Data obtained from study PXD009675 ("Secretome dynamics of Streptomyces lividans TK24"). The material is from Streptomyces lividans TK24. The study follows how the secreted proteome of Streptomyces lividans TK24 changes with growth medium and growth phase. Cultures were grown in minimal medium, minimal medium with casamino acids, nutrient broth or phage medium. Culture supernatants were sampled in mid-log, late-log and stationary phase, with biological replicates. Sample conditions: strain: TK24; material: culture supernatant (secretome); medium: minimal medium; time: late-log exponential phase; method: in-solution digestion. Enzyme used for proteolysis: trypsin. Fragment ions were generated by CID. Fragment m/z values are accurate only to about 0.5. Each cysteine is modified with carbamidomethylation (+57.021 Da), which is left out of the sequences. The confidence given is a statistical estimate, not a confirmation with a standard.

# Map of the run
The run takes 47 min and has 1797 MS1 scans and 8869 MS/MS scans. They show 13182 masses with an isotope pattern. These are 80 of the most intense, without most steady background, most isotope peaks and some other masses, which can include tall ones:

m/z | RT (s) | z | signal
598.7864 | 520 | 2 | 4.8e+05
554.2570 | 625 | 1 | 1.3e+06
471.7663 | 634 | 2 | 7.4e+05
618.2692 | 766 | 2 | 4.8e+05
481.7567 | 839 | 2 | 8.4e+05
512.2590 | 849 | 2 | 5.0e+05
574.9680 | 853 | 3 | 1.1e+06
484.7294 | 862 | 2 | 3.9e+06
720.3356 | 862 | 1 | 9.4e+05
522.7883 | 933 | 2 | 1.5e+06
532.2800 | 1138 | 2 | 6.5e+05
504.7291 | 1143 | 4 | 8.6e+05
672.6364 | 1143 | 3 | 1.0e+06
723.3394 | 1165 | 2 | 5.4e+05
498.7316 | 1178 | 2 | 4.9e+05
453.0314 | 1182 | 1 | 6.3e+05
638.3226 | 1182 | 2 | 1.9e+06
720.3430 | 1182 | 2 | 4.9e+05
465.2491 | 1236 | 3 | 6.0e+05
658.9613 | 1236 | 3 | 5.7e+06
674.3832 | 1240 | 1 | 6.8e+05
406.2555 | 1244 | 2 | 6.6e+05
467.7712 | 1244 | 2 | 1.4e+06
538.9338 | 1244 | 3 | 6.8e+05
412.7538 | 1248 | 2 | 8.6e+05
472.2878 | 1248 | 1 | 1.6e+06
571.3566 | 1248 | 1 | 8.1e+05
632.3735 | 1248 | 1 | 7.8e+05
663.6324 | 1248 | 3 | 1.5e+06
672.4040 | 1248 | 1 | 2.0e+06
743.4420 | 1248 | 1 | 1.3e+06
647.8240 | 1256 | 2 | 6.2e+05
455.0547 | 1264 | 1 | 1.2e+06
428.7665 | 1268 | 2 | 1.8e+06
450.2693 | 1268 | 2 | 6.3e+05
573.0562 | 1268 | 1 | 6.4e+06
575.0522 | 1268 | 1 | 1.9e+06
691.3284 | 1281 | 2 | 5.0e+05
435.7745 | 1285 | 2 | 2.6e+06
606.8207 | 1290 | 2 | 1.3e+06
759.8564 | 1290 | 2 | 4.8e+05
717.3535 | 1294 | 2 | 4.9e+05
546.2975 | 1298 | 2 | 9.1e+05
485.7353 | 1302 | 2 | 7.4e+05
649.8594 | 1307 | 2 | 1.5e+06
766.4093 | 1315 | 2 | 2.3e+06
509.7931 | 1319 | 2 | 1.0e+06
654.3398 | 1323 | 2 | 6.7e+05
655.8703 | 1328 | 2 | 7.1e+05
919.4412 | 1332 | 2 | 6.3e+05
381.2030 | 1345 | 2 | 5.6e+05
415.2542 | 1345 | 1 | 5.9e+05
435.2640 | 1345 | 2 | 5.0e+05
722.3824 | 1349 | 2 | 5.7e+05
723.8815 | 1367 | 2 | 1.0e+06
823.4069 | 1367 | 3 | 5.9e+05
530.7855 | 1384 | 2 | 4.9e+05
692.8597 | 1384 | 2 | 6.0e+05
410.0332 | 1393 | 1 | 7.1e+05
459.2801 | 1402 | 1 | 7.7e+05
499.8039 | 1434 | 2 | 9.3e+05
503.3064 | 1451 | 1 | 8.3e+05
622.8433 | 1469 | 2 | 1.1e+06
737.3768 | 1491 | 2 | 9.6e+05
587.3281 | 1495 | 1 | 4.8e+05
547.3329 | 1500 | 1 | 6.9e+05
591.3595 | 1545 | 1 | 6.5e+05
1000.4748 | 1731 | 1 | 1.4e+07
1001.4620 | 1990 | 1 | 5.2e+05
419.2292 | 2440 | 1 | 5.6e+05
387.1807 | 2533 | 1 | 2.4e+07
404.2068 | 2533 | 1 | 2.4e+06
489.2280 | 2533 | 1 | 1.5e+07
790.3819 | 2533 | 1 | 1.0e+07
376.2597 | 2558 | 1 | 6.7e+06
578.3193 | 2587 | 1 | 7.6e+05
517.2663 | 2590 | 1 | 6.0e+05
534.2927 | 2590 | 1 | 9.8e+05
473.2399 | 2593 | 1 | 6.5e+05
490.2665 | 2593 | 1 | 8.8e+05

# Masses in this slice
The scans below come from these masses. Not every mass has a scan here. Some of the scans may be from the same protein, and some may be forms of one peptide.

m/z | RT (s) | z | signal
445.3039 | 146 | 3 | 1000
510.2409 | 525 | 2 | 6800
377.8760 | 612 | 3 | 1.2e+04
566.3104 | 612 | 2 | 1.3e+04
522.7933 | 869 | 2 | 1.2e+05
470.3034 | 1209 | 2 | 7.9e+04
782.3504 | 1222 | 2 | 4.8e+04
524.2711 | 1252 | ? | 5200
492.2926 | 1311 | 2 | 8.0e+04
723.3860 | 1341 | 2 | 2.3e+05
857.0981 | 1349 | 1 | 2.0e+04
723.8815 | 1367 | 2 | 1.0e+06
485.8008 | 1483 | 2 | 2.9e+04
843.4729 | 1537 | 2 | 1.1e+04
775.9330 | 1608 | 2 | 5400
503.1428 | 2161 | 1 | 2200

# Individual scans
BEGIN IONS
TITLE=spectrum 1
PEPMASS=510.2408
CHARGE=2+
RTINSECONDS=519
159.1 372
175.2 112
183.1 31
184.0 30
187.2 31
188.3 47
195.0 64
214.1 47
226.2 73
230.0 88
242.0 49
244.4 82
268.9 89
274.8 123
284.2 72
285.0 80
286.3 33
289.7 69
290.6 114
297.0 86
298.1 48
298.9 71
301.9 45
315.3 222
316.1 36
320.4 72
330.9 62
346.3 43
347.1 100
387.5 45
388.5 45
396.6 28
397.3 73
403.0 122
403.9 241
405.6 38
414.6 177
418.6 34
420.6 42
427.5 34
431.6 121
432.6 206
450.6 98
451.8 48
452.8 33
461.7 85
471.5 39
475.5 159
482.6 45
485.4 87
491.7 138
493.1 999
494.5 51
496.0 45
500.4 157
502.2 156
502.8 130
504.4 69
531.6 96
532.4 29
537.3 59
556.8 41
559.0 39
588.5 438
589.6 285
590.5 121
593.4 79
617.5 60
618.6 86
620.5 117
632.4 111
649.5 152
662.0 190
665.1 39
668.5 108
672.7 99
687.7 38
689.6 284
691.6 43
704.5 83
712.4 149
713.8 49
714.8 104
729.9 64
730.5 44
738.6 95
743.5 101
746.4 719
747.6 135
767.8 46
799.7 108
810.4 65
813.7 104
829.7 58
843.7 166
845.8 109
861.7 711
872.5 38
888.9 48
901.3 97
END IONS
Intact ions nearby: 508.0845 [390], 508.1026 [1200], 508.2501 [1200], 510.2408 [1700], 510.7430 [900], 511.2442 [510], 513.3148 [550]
Fragment annotation:
m/z 175.2: y1
m/z 531.6: y4
m/z 588.5: y5
m/z 689.6: y6
m/z 746.4: y7
m/z 861.7: y8
m/z 431.6: y8++
m/z 159.1: b2
m/z 617.5: b7
m/z 730.5: b8
m/z 747.6: y7 isotope
Ranked matches:
#1 SADGTGQIDR [confident]

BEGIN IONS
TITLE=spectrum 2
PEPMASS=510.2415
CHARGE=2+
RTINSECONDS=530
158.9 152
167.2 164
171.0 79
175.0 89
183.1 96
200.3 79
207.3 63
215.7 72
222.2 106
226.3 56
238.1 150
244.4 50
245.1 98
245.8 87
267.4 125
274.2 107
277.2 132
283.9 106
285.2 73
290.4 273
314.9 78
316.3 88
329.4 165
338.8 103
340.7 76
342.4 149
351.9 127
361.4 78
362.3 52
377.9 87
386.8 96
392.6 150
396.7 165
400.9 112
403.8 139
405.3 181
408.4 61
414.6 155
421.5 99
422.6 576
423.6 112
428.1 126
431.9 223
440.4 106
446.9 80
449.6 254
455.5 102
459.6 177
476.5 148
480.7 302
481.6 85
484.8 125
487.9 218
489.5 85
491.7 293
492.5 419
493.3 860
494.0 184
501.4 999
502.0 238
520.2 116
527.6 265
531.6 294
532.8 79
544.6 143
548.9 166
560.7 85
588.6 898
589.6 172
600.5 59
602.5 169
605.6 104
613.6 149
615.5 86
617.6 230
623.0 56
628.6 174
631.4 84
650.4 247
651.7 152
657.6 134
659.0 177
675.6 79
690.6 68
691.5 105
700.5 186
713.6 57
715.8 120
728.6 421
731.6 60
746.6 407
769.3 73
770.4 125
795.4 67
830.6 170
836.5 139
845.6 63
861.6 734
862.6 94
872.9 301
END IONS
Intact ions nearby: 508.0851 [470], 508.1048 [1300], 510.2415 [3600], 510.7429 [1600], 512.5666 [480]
The same precursor as scan 1 and at about the same time. Recurring here: scan 1's b7, y4, y5, y7 and y8.
Fragment annotation:
m/z 290.4: y2
m/z 531.6: y4
m/z 588.6: y5
m/z 746.6: y7
m/z 861.6: y8
m/z 274.2: b3
m/z 489.5: b6
m/z 617.6: b7
m/z 845.6: b9
m/z 600.5: b7-NH3
m/z 713.6: b8-NH3
m/z 501.4: prec-H2O++
m/z 532.8: y4 isotope
m/z 589.6: y5 isotope
m/z 862.6: y8 isotope
Ranked matches:
#1 SADGTGQIDR [probable]

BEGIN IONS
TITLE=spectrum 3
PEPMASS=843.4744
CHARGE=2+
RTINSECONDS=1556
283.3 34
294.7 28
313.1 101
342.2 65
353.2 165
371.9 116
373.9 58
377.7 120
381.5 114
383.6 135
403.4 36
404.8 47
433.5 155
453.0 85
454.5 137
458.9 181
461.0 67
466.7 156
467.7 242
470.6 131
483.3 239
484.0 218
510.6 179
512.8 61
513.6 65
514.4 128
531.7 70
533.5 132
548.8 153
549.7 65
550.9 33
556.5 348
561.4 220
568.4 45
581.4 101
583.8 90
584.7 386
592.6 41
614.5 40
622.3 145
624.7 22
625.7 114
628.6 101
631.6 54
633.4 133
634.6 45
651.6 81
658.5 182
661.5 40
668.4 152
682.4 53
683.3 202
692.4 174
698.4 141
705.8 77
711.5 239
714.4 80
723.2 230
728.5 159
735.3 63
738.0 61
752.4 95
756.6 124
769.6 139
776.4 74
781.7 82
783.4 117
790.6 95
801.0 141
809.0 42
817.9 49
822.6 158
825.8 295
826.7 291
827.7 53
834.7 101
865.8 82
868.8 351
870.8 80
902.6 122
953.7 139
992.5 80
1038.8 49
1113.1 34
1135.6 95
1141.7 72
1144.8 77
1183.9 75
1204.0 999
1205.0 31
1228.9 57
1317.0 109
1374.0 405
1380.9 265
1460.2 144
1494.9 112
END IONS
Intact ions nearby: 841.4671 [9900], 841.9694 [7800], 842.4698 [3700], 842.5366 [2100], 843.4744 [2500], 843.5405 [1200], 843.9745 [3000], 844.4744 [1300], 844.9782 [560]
Fragment annotation: none
Ranked matches: no peptide assigned

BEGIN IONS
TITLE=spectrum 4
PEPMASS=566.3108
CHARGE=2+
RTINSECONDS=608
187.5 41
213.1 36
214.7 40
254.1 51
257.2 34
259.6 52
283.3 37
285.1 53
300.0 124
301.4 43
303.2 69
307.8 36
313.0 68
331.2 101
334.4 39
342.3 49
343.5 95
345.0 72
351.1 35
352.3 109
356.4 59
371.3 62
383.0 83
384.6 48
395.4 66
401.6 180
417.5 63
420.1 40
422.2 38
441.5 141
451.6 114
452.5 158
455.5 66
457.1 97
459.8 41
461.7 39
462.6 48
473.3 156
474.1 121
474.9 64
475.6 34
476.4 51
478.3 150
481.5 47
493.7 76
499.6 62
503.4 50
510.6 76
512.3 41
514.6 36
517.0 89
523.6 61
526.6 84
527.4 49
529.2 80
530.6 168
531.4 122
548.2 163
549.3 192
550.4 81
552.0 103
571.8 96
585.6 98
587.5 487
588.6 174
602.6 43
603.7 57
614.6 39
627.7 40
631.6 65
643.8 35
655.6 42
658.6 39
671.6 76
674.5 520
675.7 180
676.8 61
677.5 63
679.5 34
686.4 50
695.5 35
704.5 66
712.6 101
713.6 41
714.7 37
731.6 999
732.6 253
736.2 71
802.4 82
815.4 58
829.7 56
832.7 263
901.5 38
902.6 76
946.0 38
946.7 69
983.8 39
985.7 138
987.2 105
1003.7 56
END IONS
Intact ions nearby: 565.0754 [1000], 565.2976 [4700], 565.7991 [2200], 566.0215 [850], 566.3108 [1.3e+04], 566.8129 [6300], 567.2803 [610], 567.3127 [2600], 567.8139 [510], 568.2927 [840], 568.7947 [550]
Fragment annotation:
m/z 530.6: y5
m/z 587.5: y6
m/z 674.5: y7
m/z 731.6: y8
m/z 832.7: y9
m/z 401.6: b4
m/z 829.7: b10
m/z 985.7: b11
m/z 455.5: y4-H2O
m/z 712.6: b9-H2O
m/z 473.3: y4 or y10++
m/z 588.6: y6 isotope
m/z 732.6: y8 isotope
Ranked matches:
#1 ADLTGSGGAVRK [confident]

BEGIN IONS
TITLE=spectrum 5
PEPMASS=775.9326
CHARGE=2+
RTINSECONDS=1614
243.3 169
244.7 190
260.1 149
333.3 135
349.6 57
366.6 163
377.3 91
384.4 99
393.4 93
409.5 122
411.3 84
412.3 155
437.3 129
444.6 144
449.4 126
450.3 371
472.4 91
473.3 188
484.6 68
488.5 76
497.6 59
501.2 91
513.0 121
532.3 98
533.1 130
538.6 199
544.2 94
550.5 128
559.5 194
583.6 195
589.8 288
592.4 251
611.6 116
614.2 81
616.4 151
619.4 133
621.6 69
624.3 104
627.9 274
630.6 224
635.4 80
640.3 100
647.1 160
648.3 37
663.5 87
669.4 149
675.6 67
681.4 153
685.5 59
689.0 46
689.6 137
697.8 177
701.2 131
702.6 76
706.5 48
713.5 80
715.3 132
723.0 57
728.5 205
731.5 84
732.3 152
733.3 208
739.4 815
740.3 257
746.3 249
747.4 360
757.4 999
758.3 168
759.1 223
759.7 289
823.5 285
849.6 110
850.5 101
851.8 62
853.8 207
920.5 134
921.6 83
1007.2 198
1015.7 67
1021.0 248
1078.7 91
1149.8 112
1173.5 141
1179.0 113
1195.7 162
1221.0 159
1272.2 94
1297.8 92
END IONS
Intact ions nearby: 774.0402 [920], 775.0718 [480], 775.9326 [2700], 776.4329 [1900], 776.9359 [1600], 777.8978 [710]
Fragment annotation:
m/z 260.1: y2
m/z 473.3: y5
m/z 544.2: y6
m/z 728.5: y8
m/z 823.5: b9
m/z 1078.7: b12
m/z 1149.8: b13
m/z 619.4: b7-H2O
Ranked matches:
#1 SAGPKPVADAIAAAALQ [probable]

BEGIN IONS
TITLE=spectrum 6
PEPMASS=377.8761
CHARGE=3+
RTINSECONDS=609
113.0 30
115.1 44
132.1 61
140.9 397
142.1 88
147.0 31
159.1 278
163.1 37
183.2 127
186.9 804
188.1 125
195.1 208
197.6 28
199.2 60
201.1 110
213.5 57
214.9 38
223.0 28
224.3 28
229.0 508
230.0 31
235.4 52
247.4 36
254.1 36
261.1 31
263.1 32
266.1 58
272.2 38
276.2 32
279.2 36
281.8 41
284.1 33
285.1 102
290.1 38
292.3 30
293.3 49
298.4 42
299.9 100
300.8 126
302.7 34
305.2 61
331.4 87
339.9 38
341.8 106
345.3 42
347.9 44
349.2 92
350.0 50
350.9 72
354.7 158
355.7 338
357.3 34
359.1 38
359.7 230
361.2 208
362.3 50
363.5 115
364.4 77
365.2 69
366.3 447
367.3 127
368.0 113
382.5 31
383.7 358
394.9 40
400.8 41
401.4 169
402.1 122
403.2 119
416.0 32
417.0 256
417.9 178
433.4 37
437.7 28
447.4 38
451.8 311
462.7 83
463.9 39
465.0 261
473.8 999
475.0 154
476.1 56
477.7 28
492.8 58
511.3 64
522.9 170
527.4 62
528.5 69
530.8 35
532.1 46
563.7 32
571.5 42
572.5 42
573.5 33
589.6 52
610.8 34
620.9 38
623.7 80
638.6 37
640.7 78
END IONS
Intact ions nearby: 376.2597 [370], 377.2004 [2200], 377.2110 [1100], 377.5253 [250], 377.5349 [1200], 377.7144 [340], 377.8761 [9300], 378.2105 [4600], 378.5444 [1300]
Fragment annotation:
m/z 366.3: y8++
m/z 417.0: y9++
m/z 186.9: b2
m/z 401.4: b4
m/z 159.1: a2
Ranked matches:
#1 ADLTGSGGAVRK [probable]

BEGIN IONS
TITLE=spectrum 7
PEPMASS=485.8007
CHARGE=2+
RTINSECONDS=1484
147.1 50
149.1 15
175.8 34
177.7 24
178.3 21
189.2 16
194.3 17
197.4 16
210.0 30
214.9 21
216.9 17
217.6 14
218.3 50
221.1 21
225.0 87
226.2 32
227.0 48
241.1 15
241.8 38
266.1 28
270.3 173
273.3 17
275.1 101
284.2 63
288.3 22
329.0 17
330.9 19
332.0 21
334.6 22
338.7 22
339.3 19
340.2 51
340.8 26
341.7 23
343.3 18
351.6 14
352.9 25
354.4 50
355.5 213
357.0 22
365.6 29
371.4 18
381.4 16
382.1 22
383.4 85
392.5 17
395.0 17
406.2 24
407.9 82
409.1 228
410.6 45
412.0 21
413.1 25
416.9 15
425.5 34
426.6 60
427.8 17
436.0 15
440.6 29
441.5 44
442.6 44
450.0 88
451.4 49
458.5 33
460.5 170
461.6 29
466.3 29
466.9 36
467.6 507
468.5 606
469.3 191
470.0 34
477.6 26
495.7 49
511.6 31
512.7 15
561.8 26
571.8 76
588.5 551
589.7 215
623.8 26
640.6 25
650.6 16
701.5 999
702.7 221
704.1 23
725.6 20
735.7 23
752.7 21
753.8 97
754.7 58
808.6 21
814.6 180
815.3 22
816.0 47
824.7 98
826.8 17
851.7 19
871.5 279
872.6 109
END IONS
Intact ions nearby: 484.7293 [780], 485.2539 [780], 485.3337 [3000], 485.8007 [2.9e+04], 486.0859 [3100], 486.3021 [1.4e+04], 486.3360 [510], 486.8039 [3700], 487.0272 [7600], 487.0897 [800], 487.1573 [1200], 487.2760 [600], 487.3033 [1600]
Fragment annotation:
m/z 147.1: y1
m/z 218.3: y2
m/z 460.5: y4
m/z 588.5: y5
m/z 701.5: y6
m/z 814.6: y7
m/z 407.9: y7++
m/z 871.5: y8
m/z 270.3: b3
m/z 383.4: b4
m/z 511.6: b5
m/z 640.6: b6
m/z 753.8: b7
m/z 824.7: b8
m/z 355.5: a4
m/z 461.6: y4 isotope
m/z 589.7: y5 isotope
m/z 702.7: y6 isotope
m/z 754.7: b7 isotope
m/z 872.6: y8 isotope
Ranked matches:
#1 VGILQEIAK [confident]

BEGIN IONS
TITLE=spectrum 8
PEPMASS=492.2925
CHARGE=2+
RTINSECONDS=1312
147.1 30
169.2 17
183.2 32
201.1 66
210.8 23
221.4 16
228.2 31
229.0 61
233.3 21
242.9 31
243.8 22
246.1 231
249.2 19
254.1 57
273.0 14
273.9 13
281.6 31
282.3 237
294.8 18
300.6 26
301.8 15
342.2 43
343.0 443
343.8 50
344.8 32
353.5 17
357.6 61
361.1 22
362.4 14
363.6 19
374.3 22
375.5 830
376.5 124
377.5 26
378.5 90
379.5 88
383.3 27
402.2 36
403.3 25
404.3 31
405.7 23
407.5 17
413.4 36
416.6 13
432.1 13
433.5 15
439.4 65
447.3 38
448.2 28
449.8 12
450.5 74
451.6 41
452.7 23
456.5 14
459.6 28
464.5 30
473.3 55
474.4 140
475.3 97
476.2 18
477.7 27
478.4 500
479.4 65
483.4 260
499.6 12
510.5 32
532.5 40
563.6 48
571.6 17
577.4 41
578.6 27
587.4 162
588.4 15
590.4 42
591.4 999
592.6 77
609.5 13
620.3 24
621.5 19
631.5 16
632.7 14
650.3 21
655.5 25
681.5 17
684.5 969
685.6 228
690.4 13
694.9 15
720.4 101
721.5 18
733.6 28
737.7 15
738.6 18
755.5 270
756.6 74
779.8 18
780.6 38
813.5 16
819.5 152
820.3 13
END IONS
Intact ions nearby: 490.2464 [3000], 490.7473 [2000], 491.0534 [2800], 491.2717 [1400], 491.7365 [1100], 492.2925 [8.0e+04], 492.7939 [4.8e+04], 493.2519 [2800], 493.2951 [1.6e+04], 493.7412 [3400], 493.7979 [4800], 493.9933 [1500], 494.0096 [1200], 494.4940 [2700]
Fragment annotation:
m/z 147.1: y1
m/z 246.1: y2
m/z 375.5: y3
m/z 587.4: y5
m/z 684.5: y6
m/z 343.0: y6++
m/z 755.5: y7
m/z 378.5: y7++
m/z 228.2: y2-H2O
m/z 282.3: b3-H2O
m/z 478.4: b5-H2O
m/z 591.4: b6-H2O
m/z 720.4: b7-H2O
m/z 819.5: b8-H2O
m/z 201.1: a2
m/z 483.4: prec-H2O++
m/z 376.5: y3 isotope
m/z 479.4: b5-H2O isotope
m/z 588.4: y5 isotope
m/z 592.6: b6-H2O isotope
m/z 685.6: y6 isotope
m/z 721.5: b7-H2O isotope
m/z 756.6: y7 isotope
m/z 820.3: b8-H2O isotope
Ranked matches:
#1 EVAPVIEVK [probable]

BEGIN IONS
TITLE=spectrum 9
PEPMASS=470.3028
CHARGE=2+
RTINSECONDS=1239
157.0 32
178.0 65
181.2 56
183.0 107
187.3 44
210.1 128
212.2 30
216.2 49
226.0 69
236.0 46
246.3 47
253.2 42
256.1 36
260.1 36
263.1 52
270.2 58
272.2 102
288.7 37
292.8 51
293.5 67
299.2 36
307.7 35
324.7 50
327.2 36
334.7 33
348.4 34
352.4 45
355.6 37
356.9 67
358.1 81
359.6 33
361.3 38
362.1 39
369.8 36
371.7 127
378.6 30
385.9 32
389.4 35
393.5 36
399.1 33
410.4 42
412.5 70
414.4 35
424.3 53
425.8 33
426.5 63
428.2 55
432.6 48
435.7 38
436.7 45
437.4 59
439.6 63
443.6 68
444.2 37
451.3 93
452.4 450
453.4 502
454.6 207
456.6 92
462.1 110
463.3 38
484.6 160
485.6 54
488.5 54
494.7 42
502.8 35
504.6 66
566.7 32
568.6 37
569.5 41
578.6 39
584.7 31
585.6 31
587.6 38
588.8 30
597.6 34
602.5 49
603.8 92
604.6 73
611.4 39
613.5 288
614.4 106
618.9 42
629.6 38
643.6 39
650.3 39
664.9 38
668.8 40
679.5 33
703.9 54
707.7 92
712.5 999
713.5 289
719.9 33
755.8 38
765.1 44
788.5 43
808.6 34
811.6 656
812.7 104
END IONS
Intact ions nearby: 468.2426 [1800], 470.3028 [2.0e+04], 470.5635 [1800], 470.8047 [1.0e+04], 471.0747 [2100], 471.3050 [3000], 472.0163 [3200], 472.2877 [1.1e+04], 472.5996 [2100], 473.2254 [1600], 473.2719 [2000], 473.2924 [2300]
Fragment annotation:
m/z 272.2: y2
m/z 484.6: y4
m/z 613.5: y5
m/z 712.5: y6
m/z 811.6: y7
m/z 456.6: b4
m/z 569.5: b5
m/z 210.1: b2-H2O
m/z 485.6: y4 isotope
m/z 614.4: y5 isotope
m/z 713.5: y6 isotope
m/z 812.7: y7 isotope
Ranked matches:
#1 KVVELVPR [confident]

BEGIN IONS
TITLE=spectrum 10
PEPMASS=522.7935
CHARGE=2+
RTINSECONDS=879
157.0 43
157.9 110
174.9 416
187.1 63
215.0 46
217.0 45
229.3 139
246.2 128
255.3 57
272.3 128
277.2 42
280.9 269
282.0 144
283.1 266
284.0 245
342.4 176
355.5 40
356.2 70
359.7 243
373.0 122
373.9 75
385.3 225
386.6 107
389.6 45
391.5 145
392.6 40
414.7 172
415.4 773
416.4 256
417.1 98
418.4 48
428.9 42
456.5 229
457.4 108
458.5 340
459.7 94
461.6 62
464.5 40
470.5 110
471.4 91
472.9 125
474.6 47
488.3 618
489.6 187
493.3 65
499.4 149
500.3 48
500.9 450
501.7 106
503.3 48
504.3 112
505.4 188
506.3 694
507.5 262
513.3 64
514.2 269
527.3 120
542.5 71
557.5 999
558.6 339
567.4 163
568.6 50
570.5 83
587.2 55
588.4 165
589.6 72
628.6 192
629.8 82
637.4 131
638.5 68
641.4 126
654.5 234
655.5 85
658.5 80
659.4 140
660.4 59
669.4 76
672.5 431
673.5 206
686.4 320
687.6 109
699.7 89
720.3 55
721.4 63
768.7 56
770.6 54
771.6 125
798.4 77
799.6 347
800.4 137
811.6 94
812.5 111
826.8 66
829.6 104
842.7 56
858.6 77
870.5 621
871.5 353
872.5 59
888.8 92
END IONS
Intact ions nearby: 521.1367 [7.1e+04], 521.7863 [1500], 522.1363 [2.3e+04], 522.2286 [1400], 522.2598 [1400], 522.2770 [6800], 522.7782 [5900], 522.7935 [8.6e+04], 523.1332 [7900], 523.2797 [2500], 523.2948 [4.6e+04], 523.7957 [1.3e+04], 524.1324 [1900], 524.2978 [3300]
Fragment annotation:
m/z 246.2: y2
m/z 458.5: y4
m/z 557.5: y5
m/z 672.5: y6
m/z 488.3: b4
m/z 686.4: b6
m/z 799.6: b7
m/z 870.5: b8
m/z 229.3: y2-NH3
m/z 654.5: y6-H2O
m/z 811.6: y7-NH3
m/z 356.2: b3-NH3
m/z 669.4: b6-NH3
m/z 658.5: a6
m/z 459.7: y4 isotope
m/z 558.6: y5 isotope
m/z 673.5: y6 isotope
m/z 800.4: b7 isotope
m/z 871.5: b8 isotope
Ranked matches:
#1 TDRDVVLAR [confident]

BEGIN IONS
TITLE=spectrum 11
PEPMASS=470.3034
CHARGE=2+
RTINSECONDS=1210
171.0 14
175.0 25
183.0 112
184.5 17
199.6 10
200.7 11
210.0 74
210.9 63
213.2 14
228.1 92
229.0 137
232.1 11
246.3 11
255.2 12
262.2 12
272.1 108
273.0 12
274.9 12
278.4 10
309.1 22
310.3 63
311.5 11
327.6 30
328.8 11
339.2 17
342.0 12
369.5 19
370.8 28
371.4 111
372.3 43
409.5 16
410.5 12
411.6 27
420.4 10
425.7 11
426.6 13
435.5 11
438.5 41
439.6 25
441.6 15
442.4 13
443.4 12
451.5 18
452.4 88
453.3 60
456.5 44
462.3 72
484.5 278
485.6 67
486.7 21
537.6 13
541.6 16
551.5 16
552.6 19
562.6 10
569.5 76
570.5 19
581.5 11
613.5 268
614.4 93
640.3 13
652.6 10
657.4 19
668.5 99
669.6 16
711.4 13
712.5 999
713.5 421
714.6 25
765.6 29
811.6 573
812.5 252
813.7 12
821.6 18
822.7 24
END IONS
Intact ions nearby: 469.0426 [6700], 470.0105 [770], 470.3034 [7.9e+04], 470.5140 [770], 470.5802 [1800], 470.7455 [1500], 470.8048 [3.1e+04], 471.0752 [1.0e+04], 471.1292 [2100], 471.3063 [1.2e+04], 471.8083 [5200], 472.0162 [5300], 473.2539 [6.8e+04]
The same precursor as scan 9 and at about the same time. Recurring here: scan 9's b4, b5, y2, y4, y5, y6 and y7.
Fragment annotation:
m/z 272.1: y2
m/z 371.4: y3
m/z 484.5: y4
m/z 613.5: y5
m/z 712.5: y6
m/z 811.6: y7
m/z 228.1: b2
m/z 456.5: b4
m/z 229.0: b4++
m/z 569.5: b5
m/z 668.5: b6
m/z 765.6: b7
m/z 310.3: b3-NH3
m/z 438.5: b4-H2O
m/z 485.6: y4 isotope
m/z 570.5: b5 isotope
m/z 614.4: y5 isotope
m/z 669.6: b6 isotope
m/z 713.5: y6 isotope
m/z 812.5: y7 isotope
Ranked matches:
#1 KVVELVPR [confident]

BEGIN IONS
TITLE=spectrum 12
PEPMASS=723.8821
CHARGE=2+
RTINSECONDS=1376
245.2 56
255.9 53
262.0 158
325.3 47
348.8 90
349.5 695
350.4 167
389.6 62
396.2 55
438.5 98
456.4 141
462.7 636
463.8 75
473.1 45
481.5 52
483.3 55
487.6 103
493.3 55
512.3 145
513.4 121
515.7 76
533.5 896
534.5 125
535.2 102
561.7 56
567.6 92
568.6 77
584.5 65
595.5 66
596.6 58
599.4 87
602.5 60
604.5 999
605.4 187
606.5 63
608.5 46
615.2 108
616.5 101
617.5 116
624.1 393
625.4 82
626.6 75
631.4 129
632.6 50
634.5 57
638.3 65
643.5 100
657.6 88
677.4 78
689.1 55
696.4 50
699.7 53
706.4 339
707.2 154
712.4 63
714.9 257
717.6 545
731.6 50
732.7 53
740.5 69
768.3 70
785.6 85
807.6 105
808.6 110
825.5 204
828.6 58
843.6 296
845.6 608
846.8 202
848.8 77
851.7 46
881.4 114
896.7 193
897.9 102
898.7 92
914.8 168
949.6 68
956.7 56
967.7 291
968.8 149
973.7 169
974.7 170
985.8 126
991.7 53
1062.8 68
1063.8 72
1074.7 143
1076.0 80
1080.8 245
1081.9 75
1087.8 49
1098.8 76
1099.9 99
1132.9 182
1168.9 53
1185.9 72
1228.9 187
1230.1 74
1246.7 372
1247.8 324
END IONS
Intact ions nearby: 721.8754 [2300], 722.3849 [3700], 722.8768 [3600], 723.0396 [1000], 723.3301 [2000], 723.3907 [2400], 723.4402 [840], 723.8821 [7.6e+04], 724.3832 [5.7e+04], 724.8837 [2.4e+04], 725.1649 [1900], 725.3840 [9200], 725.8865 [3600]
Fragment annotation:
m/z 349.5: y3
m/z 462.7: y4
m/z 533.5: y5
m/z 604.5: y6
m/z 717.6: y7
m/z 845.6: y8
m/z 973.7: y9
m/z 487.6: y9++
m/z 1074.7: y10
m/z 1246.7: y12
m/z 624.1: y12++
m/z 602.5: b6
m/z 843.6: b8
m/z 914.8: b9
m/z 985.8: b10
m/z 1098.8: b11
m/z 1185.9: b12
m/z 699.7: y7-H2O
m/z 828.6: y8-NH3
m/z 956.7: y9-NH3
m/z 1228.9: y12-H2O
m/z 456.4: b5-H2O
m/z 584.5: b6-H2O
m/z 712.4: b7-H2O
m/z 825.5: b8-H2O
m/z 896.7: b9-H2O
m/z 967.7: b10-H2O
m/z 1080.8: b11-H2O
m/z 714.9: prec-H2O++
m/z 350.4: y3 isotope
m/z 463.8: y4 isotope
m/z 534.5: y5 isotope
m/z 605.4: y6 isotope
m/z 897.9: b9-H2O isotope
m/z 968.8: b10-H2O isotope
m/z 1081.9: b11-H2O isotope
m/z 1230.1: y12-H2O isotope
m/z 1247.8: y12 isotope
Ranked matches:
#1 TVN(+0.98)GTQQLAALSSR [probable]
#2 TVNGTQ(+0.98)QLAALSSR [unlikely]

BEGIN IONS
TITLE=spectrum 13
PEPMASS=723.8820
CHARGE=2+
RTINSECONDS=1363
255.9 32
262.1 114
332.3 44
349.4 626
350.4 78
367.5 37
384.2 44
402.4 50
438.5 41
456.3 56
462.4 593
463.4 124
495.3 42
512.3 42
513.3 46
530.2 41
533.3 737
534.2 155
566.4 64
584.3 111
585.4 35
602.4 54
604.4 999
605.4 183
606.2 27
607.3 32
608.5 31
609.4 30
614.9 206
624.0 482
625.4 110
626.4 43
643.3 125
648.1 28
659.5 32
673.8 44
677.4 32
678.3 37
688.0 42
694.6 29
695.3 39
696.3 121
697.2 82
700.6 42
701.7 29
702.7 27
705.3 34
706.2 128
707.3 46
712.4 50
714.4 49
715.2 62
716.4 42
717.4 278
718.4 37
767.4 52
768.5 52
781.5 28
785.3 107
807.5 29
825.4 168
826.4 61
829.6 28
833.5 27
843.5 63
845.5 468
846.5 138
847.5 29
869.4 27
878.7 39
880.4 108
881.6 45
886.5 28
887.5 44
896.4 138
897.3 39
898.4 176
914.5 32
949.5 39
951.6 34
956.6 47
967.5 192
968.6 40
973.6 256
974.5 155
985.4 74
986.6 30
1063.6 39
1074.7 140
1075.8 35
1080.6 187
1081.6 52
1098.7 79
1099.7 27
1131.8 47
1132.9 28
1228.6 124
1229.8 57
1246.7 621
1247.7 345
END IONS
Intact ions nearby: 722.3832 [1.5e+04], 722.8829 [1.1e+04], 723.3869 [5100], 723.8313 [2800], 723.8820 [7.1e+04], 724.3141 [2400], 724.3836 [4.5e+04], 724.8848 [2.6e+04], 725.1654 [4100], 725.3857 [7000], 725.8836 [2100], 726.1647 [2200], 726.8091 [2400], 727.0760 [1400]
The same precursor as scan 12 and at about the same time. Shared peaks include that scan's y5, y6, y7, y8, y9, y10, y12 and y12++.
Fragment annotation:
m/z 262.1: y2
m/z 349.4: y3
m/z 462.4: y4
m/z 533.3: y5
m/z 604.4: y6
m/z 717.4: y7
m/z 845.5: y8
m/z 973.6: y9
m/z 1074.7: y10
m/z 1246.7: y12
m/z 624.0: y12++
m/z 602.4: b6
m/z 843.5: b8
m/z 914.5: b9
m/z 985.4: b10
m/z 1098.7: b11
m/z 332.3: y3-NH3
m/z 1228.6: y12-H2O
m/z 614.9: y12-H2O++
m/z 584.3: b6-H2O
m/z 712.4: b7-H2O
m/z 825.4: b8-H2O
m/z 896.4: b9-H2O
m/z 967.5: b10-H2O
m/z 1080.6: b11-H2O
m/z 886.5: a9
m/z 350.4: y3 isotope
m/z 463.4: y4 isotope
m/z 534.2: y5 isotope
m/z 585.4: b6-H2O isotope
m/z 605.4: y6 isotope
m/z 718.4: y7 isotope
m/z 846.5: y8 isotope
m/z 897.3: b9-H2O isotope
m/z 974.5: y9 isotope
m/z 986.6: b10 isotope
m/z 1075.8: y10 isotope
m/z 1099.7: b11 isotope
m/z 1229.8: y12-H2O isotope
m/z 1247.7: y12 isotope
Ranked matches:
#1 TVN(+0.98)GTQQLAALSSR [confident]

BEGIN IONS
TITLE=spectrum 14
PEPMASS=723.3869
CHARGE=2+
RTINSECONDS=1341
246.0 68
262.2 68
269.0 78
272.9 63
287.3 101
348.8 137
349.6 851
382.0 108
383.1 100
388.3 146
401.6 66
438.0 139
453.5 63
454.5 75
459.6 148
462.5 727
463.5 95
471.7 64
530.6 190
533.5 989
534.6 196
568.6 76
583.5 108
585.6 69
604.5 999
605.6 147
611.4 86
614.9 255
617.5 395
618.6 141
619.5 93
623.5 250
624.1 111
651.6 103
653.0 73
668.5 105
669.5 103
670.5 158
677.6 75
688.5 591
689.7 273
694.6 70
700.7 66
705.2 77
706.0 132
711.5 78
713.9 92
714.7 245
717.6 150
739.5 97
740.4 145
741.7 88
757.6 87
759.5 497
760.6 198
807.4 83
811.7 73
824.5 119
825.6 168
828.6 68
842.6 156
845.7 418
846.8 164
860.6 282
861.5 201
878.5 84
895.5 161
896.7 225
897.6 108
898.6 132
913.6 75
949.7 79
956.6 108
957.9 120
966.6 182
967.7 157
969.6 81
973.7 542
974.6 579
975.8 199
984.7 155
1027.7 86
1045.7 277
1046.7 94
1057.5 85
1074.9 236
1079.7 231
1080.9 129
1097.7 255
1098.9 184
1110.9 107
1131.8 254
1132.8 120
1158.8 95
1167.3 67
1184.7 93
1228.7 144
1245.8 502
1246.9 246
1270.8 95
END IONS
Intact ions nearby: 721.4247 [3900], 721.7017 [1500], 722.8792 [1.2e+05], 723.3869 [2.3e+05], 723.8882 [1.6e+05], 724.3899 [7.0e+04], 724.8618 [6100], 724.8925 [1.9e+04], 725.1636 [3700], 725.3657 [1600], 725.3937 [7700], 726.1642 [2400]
Compared with scan 13, the neutral mass is about 0.99 Da lighter. Recurring here: scan 13's y4, y5, y6, y7, y8, y9, y10 and y12++.
Fragment annotation:
m/z 262.2: y2
m/z 349.6: y3
m/z 462.5: y4
m/z 533.5: y5
m/z 604.5: y6
m/z 717.6: y7
m/z 845.7: y8
m/z 973.7: y9
m/z 1074.9: y10
m/z 1131.8: y11
m/z 1245.8: y12
m/z 623.5: y12++
m/z 842.6: b8
m/z 913.6: b9
m/z 984.7: b10
m/z 1097.7: b11
m/z 1184.7: b12
m/z 700.7: y7-NH3
m/z 828.6: y8-NH3
m/z 583.5: b6-H2O
m/z 711.5: b7-H2O
m/z 824.5: b8-H2O
m/z 825.6: b8-NH3
m/z 895.5: b9-H2O
m/z 896.7: b9-NH3
m/z 966.6: b10-H2O
m/z 1079.7: b11-H2O
m/z 287.3: a3
m/z 714.7: prec-H2O++
m/z 463.5: y4 isotope
m/z 534.6: y5 isotope
m/z 605.6: y6 isotope
m/z 846.8: y8 isotope
m/z 897.6: b9-NH3 isotope
m/z 1098.9: b11 isotope
m/z 1132.8: y11 isotope
m/z 1246.9: y12 isotope
Ranked matches:
#1 TVNGTQQLAALSSR [confident]

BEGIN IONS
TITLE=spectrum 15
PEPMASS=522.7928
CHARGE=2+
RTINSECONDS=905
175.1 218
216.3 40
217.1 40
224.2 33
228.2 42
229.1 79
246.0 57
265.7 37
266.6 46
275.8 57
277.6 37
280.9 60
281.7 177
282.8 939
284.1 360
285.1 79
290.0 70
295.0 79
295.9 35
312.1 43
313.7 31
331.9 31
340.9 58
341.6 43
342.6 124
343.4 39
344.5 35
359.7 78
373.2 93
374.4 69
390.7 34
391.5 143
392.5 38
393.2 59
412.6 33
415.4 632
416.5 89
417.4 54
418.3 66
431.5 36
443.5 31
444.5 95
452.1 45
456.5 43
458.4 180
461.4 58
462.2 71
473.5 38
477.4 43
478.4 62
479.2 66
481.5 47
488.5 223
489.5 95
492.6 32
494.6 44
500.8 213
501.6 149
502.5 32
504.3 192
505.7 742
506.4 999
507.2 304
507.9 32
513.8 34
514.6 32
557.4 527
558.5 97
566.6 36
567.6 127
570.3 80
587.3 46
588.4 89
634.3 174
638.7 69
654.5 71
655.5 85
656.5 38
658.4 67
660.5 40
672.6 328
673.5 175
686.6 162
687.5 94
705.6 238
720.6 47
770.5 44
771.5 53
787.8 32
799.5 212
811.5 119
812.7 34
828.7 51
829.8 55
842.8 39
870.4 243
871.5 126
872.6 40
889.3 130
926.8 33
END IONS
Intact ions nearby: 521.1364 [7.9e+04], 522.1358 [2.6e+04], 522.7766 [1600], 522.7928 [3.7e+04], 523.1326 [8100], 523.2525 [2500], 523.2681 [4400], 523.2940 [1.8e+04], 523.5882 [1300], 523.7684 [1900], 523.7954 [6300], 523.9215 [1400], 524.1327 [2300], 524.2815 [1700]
The same precursor as scan 10 and at about the same time. Recurring here: that scan's b4, b6, b7, b8, y4, y5 and y6.
Fragment annotation:
m/z 175.1: y1
m/z 458.4: y4
m/z 557.4: y5
m/z 672.6: y6
m/z 828.7: y7
m/z 373.2: b3
m/z 488.5: b4
m/z 587.3: b5
m/z 686.6: b6
m/z 799.5: b7
m/z 870.4: b8
m/z 654.5: y6-H2O
m/z 655.5: y6-NH3
m/z 811.5: y7-NH3
m/z 570.3: b5-NH3
m/z 489.5: b4 isotope
m/z 558.5: y5 isotope
m/z 656.5: y6-NH3 isotope
m/z 673.5: y6 isotope
m/z 687.5: b6 isotope
m/z 812.7: y7-NH3 isotope
m/z 871.5: b8 isotope
Ranked matches:
#1 TDRDVVLAR [confident]

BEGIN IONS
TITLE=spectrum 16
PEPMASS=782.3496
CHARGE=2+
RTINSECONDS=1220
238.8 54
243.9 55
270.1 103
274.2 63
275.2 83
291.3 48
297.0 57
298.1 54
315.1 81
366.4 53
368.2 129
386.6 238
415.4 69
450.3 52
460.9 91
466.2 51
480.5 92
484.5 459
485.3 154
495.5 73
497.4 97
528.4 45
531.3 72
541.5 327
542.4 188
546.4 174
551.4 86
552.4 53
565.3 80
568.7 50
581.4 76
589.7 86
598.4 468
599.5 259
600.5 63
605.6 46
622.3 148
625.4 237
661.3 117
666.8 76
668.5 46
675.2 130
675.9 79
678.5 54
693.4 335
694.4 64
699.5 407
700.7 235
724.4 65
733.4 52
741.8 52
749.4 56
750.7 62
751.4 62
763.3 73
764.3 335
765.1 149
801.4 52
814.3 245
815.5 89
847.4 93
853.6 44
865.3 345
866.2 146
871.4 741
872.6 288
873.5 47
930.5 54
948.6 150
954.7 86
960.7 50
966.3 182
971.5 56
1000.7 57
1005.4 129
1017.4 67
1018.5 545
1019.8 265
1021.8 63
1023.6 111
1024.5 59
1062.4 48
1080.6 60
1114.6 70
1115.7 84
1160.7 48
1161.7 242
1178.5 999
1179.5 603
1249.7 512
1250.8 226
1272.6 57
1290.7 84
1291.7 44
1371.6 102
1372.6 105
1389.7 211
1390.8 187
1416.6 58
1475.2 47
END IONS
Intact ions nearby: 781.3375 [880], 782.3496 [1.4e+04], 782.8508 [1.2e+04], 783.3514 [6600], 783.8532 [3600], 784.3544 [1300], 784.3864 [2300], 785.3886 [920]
Fragment annotation:
m/z 274.2: y2
m/z 484.5: y4
m/z 541.5: y5
m/z 598.4: y6
m/z 699.5: y7
m/z 814.3: y8
m/z 871.4: y9
m/z 1018.5: y10
m/z 1178.5: y11
m/z 589.7: y11++
m/z 1249.7: y12
m/z 625.4: y12++
m/z 661.3: y13++
m/z 315.1: b4
m/z 546.4: b6
m/z 693.4: b7
m/z 865.3: b9
m/z 966.3: b10
m/z 1023.6: b11
m/z 1080.6: b12
m/z 1290.7: b14
m/z 1389.7: b15
m/z 853.6: y9-H2O
m/z 1160.7: y11-H2O
m/z 368.2: b5-H2O
m/z 528.4: b6-H2O
m/z 675.2: b7-H2O
m/z 847.4: b9-H2O
m/z 1005.4: b11-H2O
m/z 1062.4: b12-H2O
m/z 1272.6: b14-H2O
m/z 1371.6: b15-H2O
m/z 485.3: y4 isotope
m/z 694.4: b7 isotope
m/z 700.7: y7 isotope
m/z 815.5: y8 isotope
m/z 866.2: b9 isotope
m/z 872.6: y9 isotope
m/z 1024.5: b11 isotope
m/z 1179.5: y11 isotope
m/z 1250.8: y12 isotope
m/z 1291.7: b14 isotope
m/z 1390.8: b15 isotope
Ranked matches:
#1 DGAAACM(+15.99)GDTGGPLVR [confident]

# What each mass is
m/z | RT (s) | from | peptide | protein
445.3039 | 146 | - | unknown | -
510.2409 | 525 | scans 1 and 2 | SADGTGQIDR | Binding-protein-dependent transport lipoprotein (A0ABN4DL39)
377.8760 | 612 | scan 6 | ADLTGSGGAVRK | Esterase (A0ABN4DRQ2)
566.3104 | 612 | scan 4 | ADLTGSGGAVRK | Esterase (A0ABN4DRQ2)
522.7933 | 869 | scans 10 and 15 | TDRDVVLAR | Esterase (A0ABN4DRQ2)
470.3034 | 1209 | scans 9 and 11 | KVVELVPR | Esterase (A0ABN4DRQ2)
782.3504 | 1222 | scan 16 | DGAAACM(+15.99)GDTGGPLVR | Esterase (A0ABN4DRQ2)
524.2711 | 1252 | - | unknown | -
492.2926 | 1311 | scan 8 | EVAPVIEVK | Binding-protein-dependent transport lipoprotein (A0ABN4DL39)
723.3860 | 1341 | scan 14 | TVNGTQQLAALSSR | Esterase (A0ABN4DRQ2)
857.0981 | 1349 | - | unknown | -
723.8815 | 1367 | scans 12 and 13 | TVN(+0.98)GTQQLAALSSR | Esterase (A0ABN4DRQ2)
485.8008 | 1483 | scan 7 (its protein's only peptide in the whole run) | VGILQEIAK | Co-chaperone DjlA N-terminal domain-containing protein (A0ABM5R3J5) (rests on one peptide)
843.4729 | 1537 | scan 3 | unknown | -
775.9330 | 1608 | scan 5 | SAGPKPVADAIAAAALQ | Peptidase (A0ABM5QYX0)
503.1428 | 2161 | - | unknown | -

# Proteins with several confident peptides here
- Scans 1, 2 and 8: 2 peptides of Binding-protein-dependent transport lipoprotein (SLIV_02315, A0ABN4DL39). These scans cover residues 136-154 of its 327 residues.
- Scans 4, 6, 9, 10, 11, 12, 13, 14, 15 and 16: 5 peptides of Esterase (SLIV_07140, A0ABN4DRQ2). These scans cover residues 107-134 and 196-225 of its 743 residues.